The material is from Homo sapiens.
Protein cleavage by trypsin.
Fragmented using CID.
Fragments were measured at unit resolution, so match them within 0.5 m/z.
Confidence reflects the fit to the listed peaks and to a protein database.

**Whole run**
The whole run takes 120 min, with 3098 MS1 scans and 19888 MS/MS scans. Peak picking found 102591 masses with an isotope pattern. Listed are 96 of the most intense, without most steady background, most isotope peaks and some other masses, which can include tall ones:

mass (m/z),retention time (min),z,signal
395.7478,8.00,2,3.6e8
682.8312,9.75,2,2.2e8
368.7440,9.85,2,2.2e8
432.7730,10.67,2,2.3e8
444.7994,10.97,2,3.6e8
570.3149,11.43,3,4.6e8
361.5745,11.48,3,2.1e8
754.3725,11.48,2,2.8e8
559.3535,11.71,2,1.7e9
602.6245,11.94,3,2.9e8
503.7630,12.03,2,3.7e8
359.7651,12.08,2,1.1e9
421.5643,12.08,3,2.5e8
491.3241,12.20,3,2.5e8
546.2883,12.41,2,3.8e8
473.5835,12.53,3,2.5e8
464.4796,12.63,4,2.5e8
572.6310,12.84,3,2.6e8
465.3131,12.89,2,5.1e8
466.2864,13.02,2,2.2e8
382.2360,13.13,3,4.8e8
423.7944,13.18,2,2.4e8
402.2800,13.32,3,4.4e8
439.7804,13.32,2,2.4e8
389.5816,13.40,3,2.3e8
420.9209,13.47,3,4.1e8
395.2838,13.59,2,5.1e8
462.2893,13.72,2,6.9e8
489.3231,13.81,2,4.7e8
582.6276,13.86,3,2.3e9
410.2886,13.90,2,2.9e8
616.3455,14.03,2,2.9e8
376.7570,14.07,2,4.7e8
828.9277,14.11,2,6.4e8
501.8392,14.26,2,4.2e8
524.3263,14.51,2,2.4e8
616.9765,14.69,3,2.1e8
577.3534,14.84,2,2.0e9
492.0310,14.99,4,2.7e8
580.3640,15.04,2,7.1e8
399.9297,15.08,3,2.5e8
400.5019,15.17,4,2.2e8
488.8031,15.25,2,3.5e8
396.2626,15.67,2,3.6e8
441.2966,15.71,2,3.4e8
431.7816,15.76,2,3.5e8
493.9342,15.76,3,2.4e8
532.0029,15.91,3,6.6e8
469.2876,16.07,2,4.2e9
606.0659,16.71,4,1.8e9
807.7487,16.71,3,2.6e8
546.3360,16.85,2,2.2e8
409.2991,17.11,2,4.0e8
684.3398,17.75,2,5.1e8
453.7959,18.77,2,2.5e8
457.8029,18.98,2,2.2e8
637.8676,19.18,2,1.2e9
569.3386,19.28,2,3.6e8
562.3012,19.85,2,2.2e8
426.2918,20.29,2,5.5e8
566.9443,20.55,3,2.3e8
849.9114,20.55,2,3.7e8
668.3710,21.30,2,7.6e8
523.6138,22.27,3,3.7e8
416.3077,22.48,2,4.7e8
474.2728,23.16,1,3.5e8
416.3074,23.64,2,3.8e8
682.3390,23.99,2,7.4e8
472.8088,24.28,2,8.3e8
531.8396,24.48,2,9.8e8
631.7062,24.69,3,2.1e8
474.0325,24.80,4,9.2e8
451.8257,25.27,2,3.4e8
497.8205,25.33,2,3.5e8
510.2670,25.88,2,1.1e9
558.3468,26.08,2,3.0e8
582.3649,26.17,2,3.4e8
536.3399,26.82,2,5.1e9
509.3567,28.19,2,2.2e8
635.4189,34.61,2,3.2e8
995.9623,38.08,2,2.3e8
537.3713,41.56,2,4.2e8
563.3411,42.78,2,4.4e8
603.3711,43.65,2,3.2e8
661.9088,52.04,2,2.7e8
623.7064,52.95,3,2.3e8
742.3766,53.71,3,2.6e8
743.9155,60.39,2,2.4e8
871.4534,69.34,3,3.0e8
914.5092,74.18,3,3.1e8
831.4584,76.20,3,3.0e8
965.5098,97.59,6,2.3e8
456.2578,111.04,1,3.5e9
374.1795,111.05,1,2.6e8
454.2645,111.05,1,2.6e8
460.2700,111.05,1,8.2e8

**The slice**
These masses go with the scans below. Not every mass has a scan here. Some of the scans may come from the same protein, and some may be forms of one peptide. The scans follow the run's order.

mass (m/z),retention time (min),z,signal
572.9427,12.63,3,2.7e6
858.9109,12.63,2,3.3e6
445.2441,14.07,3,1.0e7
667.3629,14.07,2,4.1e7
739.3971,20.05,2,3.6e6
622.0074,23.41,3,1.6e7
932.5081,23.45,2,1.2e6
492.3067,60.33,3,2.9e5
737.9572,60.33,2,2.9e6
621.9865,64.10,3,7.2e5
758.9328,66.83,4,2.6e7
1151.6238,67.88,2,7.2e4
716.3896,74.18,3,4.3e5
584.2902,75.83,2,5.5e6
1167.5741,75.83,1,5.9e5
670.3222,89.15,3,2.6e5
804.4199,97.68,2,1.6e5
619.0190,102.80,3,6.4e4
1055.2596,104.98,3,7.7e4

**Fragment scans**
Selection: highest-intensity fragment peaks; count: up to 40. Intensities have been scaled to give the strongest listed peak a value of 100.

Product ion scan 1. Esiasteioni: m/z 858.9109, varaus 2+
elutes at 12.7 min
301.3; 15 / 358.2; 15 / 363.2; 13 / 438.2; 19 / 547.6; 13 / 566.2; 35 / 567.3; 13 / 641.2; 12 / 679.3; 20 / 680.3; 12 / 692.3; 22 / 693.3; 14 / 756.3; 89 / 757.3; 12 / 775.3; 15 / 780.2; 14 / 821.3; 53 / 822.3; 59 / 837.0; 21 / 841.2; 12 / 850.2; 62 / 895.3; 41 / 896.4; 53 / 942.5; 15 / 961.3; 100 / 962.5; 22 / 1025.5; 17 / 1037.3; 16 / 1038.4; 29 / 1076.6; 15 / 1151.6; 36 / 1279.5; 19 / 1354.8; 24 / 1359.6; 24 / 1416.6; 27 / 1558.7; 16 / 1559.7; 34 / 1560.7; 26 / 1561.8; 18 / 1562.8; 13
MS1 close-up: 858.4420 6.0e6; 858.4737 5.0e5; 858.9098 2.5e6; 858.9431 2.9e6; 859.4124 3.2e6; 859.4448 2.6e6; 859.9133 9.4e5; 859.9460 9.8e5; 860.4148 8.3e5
Fragment ions:
- 358.2: b1
- 641.2: b4
- 756.3: b5
- 757.3: b5 isotope
- 775.3: y6
- 850.2: prec-H2O 2+
- 942.5: b7
- 961.3: y8
- 962.5: y8 isotope
- 1038.4: b8-H2O
- 1076.6: y9
- 1359.6: y12
Candidates:
1. [+229.1629]-QGPEDGENTAQWR (prob. 90%)
From: Presenilin-2 (PSEN2, P49810)

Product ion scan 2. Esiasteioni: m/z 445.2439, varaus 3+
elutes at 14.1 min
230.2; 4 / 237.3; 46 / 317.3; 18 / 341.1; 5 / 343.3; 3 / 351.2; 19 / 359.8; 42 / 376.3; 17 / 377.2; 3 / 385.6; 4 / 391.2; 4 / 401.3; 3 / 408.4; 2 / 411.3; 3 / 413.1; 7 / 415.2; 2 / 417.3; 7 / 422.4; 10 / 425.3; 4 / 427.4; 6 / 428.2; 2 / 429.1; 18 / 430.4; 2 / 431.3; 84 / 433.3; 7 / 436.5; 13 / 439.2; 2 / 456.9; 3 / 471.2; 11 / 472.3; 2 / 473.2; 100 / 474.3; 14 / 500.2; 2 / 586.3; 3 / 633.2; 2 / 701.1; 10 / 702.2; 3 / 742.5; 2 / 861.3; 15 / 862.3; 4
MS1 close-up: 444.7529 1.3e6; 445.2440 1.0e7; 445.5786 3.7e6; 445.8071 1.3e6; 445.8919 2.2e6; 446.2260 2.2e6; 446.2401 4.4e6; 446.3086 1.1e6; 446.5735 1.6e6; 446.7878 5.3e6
Fragment ions:
- 237.3: y2 2+
- 317.3: y3 2+
- 351.2: b4 2+
- 376.3: y1
- 377.2: y1 isotope
- 431.3: b5 2+
- 471.2: b2
- 472.3: b2 isotope
- 473.2: y2
- 474.3: y2 isotope
- 586.3: b3
- 633.2: y3
- 701.1: b4
- 702.2: b4 isotope
- 861.3: b5
- 862.3: b5 isotope
Candidates:
1. [+229.1629]-IQDDC[+57.0215]PK[+229.1629] (prob. 99%)
From: Type-1 angiotensin II receptor (AGTR1, P30556)

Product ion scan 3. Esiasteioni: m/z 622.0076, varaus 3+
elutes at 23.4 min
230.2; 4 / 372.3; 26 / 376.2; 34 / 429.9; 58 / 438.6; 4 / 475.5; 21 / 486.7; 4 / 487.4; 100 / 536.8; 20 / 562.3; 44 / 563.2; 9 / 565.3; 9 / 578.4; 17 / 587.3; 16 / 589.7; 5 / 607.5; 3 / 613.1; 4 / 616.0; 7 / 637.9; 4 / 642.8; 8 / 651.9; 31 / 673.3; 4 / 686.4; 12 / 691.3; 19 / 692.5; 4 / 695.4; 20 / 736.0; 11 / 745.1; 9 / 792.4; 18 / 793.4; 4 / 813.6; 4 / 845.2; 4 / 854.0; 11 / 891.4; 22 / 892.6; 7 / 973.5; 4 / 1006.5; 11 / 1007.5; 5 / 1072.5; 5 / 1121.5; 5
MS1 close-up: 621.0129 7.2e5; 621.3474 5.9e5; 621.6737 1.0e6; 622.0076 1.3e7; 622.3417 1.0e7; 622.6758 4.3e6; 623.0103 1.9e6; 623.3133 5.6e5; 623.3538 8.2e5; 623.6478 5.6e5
Fragment ions:
- 372.3: b4 2+
- 376.2: y1
- 429.9: b5 2+
- 487.4: b6 2+
- 536.8: b7 2+
- 562.3: y3
- 563.2: y3 isotope
- 578.4: b8-H2O 2+
- 587.3: b8 2+
- 616.0: prec-H2O 3+
- 642.8: b9-H2O 2+
- 651.9: b9 2+
- 673.3: y4-H2O
- 686.4: b10-H2O 2+
- 691.3: y4
- 692.5: y4 isotope
- 695.4: b10 2+
- 736.0: b11-H2O 2+
- 745.1: b11 2+
- 792.4: y5
- 793.4: y5 isotope
- 891.4: y6
- 892.6: y6 isotope
- 973.5: b6
- 1006.5: y7
- 1007.5: y7 isotope
- 1072.5: b7
- 1121.5: y8
Candidates:
1. [+229.1629]-RELDDDVTESVK[+229.1629] (prob. 99%)
From: Sodium-dependent neutral amino acid transporter B(0)AT2 (SLC6A15, Q9H2J7)

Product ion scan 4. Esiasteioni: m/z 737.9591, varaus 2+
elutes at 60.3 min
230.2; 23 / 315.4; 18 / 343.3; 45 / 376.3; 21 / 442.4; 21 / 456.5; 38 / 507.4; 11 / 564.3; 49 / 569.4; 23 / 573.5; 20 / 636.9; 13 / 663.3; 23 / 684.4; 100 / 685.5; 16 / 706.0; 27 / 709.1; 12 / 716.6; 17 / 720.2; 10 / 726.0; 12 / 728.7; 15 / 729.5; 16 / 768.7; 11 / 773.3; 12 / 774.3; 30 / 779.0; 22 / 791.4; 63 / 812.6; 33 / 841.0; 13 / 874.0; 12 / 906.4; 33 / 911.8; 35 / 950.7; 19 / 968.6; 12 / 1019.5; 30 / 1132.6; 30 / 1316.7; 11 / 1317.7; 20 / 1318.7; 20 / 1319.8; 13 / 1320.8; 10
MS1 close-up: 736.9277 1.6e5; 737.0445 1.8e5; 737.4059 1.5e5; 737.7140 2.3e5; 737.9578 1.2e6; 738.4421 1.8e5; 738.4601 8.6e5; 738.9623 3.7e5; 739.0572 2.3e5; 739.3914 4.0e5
Fragment ions:
- 343.3: b1
- 376.3: y1
- 507.4: y2
- 564.3: y3
- 569.4: b3
- 663.3: y4
- 684.4: b4
- 685.5: b4 isotope
- 728.7: prec-H2O 2+
- 774.3: y5-NH3
- 791.4: y5
- 812.6: b5
- 906.4: y6
- 968.6: b7
- 1019.5: y7
- 1132.6: y8
Candidates:
1. [+229.1629]-LLLDQVGMK[+229.1629] (prob. 99%)
From: Natural cytotoxicity triggering receptor 3 ligand 1 (NCR3LG1, Q68D85)

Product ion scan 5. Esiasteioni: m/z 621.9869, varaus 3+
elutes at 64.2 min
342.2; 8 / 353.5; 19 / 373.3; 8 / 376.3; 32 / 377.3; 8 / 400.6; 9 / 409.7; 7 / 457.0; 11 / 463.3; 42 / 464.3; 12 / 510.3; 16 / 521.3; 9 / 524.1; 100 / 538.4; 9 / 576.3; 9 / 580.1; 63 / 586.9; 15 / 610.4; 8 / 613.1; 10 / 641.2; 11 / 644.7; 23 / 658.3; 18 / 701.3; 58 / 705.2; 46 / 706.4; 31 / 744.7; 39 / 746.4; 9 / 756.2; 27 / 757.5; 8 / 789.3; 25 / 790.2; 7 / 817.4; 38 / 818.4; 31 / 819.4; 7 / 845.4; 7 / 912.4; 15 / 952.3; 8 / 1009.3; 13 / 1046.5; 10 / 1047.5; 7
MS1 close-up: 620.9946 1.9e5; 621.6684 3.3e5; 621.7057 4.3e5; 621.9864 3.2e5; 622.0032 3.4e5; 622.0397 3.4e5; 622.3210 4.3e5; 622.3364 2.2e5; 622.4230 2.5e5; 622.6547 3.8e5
Fragment ions:
- 373.3: y3
- 457.0: y8 2+
- 510.3: y4
- 538.4: y9 2+
- 641.2: y5
- 658.3: b3
- 746.4: b10 2+
- 756.2: y6
- 789.3: b4
- 790.2: b4 isotope
- 845.4: b12 2+
- 912.4: y8
- 952.3: b5
- 1009.3: b6
Candidates:
1. [+229.1629]-WLEMYGVDMHVVR (prob. 99%)
From: Band 4.1-like protein 4B (EPB41L4B, Q9H329)

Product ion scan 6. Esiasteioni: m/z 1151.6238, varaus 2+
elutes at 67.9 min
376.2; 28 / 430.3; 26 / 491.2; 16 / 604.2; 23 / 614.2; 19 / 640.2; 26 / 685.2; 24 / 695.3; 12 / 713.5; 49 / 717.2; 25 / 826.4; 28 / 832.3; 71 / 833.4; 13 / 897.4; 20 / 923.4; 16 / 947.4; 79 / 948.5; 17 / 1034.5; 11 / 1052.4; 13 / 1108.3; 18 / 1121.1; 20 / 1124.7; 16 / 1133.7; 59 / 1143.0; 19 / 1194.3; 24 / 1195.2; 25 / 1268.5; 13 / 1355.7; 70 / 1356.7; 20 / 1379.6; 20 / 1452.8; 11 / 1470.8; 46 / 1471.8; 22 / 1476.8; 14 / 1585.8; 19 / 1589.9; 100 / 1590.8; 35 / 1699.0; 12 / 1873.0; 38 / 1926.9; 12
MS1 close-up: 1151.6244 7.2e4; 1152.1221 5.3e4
Fragment ions:
- 376.2: y1
- 491.2: b2
- 604.2: b3
- 640.2: y3
- 717.2: b4
- 826.4: y5
- 832.3: b5
- 833.4: b5 isotope
- 897.4: y6
- 947.4: b6
- 948.5: b6 isotope
- 1034.5: b7
- 1124.7: y8
- 1268.5: y10
- 1355.7: y11
- 1356.7: y11 isotope
- 1470.8: y12
- 1471.8: y12 isotope
- 1585.8: y13
- 1699.0: y14
- 1926.9: b16
Candidates:
1. [+229.1629]-FNLIDDSSGNLASVTYK[+229.1629] (prob. 99%)
From: Sodium-dependent neutral amino acid transporter B(0)AT2 (SLC6A15, Q9H2J7)

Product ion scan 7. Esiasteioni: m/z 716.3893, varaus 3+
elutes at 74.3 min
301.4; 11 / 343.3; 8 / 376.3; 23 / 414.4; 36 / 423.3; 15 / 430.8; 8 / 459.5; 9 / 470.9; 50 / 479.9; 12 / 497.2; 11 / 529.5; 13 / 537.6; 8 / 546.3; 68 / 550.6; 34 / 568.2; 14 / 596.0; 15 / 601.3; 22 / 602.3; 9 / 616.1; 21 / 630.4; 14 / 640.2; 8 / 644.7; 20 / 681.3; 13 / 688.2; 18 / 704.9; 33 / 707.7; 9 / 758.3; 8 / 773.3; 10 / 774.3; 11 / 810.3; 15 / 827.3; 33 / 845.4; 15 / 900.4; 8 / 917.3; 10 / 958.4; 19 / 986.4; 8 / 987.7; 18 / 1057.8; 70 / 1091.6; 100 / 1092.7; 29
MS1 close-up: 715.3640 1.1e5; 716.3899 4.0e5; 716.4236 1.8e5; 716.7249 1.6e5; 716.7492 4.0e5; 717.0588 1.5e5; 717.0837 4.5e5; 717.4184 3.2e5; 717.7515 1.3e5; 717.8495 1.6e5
Fragment ions:
- 343.3: b1
- 376.3: y1
- 430.8: y6 2+
- 550.6: b9 2+
- 601.3: y3
- 602.3: y3 isotope
- 616.1: b10 2+
- 644.7: b11 2+
- 688.2: b12 2+
- 773.3: y5
- 774.3: b14 2+
- 900.4: y7-NH3
- 917.3: y7
- 986.4: b8
Candidates:
1. [+229.1629]-LPVGGFADLMGSN[+0.9840]GPQK[+229.1629] (prob. 80%)
2. none of these (prob. 20%)
From: E3 ubiquitin-protein ligase Itchy homolog (ITCH, Q96J02), if the peptide is right

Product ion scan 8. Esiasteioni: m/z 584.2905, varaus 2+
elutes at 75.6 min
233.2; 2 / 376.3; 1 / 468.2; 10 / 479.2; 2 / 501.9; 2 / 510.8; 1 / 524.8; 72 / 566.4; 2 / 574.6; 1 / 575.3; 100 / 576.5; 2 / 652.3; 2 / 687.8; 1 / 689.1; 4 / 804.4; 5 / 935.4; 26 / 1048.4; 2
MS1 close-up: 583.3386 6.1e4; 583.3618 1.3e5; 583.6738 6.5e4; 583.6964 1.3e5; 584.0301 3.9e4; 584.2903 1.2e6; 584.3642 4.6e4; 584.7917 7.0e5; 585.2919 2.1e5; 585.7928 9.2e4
Fragment ions:
- 233.2: y2
- 575.3: prec-H2O 2+
- 804.4: b4
- 935.4: b5
- 1048.4: b6
Candidates:
1. [+229.1629]-C[+57.0215]LWDMLT (prob. 98%)
From: Cysteine-rich and transmembrane domain-containing protein 1 (CYSTM1, Q9H1C7)

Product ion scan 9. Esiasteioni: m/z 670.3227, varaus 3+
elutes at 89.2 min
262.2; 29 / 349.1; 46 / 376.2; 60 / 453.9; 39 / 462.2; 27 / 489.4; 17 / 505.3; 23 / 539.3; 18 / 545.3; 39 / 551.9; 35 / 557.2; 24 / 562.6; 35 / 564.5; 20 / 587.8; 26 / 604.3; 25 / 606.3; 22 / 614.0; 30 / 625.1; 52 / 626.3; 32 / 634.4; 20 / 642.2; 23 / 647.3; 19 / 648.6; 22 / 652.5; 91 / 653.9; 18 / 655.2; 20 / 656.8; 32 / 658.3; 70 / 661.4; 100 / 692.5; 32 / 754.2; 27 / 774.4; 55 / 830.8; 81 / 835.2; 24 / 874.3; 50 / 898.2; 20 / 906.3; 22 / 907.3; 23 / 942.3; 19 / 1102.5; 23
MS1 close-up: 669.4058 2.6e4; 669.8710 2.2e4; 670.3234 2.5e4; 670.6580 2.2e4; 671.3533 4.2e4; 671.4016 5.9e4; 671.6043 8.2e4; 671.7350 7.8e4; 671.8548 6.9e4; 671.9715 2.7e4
Fragment ions:
- 262.2: y2
- 349.1: y3
- 462.2: y4
- 551.9: y9 2+
- 562.6: b8 2+
- 625.1: y5
- 692.5: b10 2+
- 754.2: y6
- 830.8: b12 2+
- 835.2: b5
- 874.3: b13 2+
- 906.3: b6
- 942.3: y8
- 1102.5: y9
Candidates:
1. [+229.1629]-FMVDIAC[+57.0215]GMEYLSSR at M+1 (prob. 99%)
From: Tyrosine-protein kinase receptor TYRO3 (TYRO3, Q06418)

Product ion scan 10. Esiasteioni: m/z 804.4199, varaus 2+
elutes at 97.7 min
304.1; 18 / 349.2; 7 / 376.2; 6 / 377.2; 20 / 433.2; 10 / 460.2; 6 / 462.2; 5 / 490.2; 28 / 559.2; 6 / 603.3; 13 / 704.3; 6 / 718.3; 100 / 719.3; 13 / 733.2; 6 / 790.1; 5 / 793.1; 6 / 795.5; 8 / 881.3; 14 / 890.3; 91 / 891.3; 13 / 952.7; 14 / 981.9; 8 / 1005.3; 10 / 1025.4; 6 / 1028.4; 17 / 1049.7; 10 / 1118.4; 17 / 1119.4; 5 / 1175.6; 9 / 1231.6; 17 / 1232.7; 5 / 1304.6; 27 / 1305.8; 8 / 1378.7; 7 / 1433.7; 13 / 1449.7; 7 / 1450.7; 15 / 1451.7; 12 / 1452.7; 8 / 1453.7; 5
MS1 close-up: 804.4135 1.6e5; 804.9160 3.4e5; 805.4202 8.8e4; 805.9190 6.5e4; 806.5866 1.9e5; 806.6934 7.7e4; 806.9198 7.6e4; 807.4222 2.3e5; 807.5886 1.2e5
Fragment ions:
- 304.1: y2
- 349.2: a1
- 377.2: b1
- 433.2: y3
- 462.2: a2
- 490.2: b2
- 603.3: b3
- 718.3: b4
- 719.3: b4 isotope
- 795.5: prec-H2O 2+
- 881.3: b5
- 890.3: y6
- 891.3: y6 isotope
- 1005.3: y7
- 1028.4: b6
- 1118.4: y8
- 1119.4: y8 isotope
- 1175.6: b7
- 1231.6: y9
- 1232.7: y9 isotope
- 1304.6: b8
- 1305.8: b8 isotope
- 1433.7: b9
Candidates:
1. [+229.1629]-FILDYFFEER (prob. 99%)
From: Copine-8 (CPNE8, Q86YQ8)

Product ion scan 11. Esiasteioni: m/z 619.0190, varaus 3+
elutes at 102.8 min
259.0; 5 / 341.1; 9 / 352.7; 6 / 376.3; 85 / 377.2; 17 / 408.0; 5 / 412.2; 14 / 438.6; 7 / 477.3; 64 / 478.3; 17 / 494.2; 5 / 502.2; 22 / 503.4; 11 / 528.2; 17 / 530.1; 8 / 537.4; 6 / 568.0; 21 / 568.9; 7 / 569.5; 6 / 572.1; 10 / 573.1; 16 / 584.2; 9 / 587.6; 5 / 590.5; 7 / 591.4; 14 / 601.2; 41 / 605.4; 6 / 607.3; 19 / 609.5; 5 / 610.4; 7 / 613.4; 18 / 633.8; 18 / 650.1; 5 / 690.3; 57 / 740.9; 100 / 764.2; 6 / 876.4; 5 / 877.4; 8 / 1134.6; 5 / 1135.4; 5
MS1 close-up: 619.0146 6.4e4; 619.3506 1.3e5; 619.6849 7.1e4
Fragment ions:
- 376.3: y1
- 377.2: y1 isotope
- 477.3: y2
- 478.3: y2 isotope
- 494.2: b6-H2O 2+
- 568.0: b7 2+
- 590.5: y3
- 613.4: prec-H2O 3+
- 633.8: b8 2+
- 690.3: b9 2+
- 740.9: b10 2+
- 876.4: b5
- 1134.6: b7
Candidates:
1. [+229.1629]-AYWLLEEMLTK[+229.1629] (prob. 99%)
From: BAG family molecular chaperone regulator 4 (BAG4, O95429)

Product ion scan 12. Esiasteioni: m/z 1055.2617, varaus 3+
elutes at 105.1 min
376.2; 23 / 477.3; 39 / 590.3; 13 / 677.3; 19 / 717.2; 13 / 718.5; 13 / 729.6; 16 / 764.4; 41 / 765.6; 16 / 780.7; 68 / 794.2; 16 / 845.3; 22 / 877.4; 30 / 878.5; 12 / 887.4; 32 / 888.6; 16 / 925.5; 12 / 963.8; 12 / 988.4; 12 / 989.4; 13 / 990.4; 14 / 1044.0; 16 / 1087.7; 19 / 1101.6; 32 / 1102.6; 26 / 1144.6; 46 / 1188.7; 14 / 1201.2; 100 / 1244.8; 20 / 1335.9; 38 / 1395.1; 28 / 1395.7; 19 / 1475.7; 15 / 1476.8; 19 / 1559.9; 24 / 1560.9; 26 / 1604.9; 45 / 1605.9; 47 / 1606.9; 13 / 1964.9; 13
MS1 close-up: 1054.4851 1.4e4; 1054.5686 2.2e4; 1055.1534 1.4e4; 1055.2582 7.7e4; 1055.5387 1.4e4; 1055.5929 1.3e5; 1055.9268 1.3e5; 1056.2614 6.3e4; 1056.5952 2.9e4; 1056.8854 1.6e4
Fragment ions:
- 376.2: y1
- 477.3: y2
- 590.3: y3
- 677.3: y4
- 717.2: b5
- 729.6: b13-H2O 2+
- 764.4: y5
- 765.6: y5 isotope
- 780.7: y12 2+
- 845.3: y13 2+
- 877.4: y6
- 878.5: y6 isotope
- 887.4: b7
- 888.6: b7 isotope
- 988.4: b8 or y16 2+
- 990.4: y7
- 1087.7: b19 2+
- 1101.6: b9
- 1102.6: b9 isotope
- 1144.6: b20 2+
- 1188.7: b10
- 1395.1: b25 2+
- 1475.7: b13
- 1559.9: y12
- 1560.9: y12 isotope
- 1604.9: b14
- 1605.9: b14 isotope
Candidates:
1. [+229.1629]-YGGPLGITISGTEEPFDPIIISSLTK[+229.1629] (prob. 99%)
From: Glutamate receptor-interacting protein 1 (GRIP1, Q9Y3R0)

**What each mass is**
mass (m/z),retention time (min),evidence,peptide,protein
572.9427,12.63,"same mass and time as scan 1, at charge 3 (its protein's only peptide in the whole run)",[+229.1629]-QGPEDGENTAQWR,PSEN2 (rests on one peptide)
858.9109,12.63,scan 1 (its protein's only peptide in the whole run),[+229.1629]-QGPEDGENTAQWR,PSEN2 (rests on one peptide)
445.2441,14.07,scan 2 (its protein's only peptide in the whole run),[+229.1629]-IQDDC[+57.0215]PK[+229.1629],AGTR1 (rests on one peptide)
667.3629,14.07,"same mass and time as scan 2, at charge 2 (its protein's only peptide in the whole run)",[+229.1629]-IQDDC[+57.0215]PK[+229.1629],AGTR1 (rests on one peptide)
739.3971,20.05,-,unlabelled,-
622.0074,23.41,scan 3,[+229.1629]-RELDDDVTESVK[+229.1629],SLC6A15
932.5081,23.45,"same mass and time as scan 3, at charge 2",[+229.1629]-RELDDDVTESVK[+229.1629],SLC6A15
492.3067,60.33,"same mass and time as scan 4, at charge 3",[+229.1629]-LLLDQVGMK[+229.1629],NCR3LG1
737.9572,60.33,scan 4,[+229.1629]-LLLDQVGMK[+229.1629],NCR3LG1
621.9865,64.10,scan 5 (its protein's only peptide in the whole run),[+229.1629]-WLEMYGVDMHVVR,EPB41L4B (rests on one peptide)
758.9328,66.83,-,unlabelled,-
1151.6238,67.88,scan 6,[+229.1629]-FNLIDDSSGNLASVTYK[+229.1629],SLC6A15
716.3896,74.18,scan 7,[+229.1629]-LPVGGFADLMGSN[+0.9840]GPQK[+229.1629] (uncertain),"ITCH, if the peptide is right"
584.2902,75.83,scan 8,[+229.1629]-C[+57.0215]LWDMLT,CYSTM1
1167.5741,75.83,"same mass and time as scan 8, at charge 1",[+229.1629]-C[+57.0215]LWDMLT,CYSTM1
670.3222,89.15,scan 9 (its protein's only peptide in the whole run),[+229.1629]-FMVDIAC[+57.0215]GMEYLSSR at M+1,TYRO3 (rests on one peptide)
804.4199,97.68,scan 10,[+229.1629]-FILDYFFEER,CPNE8
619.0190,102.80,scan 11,[+229.1629]-AYWLLEEMLTK[+229.1629],BAG4
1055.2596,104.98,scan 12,[+229.1629]-YGGPLGITISGTEEPFDPIIISSLTK[+229.1629],GRIP1

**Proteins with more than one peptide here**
- Scans 3 and 6: 2 peptides of Sodium-dependent neutral amino acid transporter B(0)AT2 (SLC6A15, Q9H2J7). These scans cover residues 10-21 and 642-658 of its 730 residues.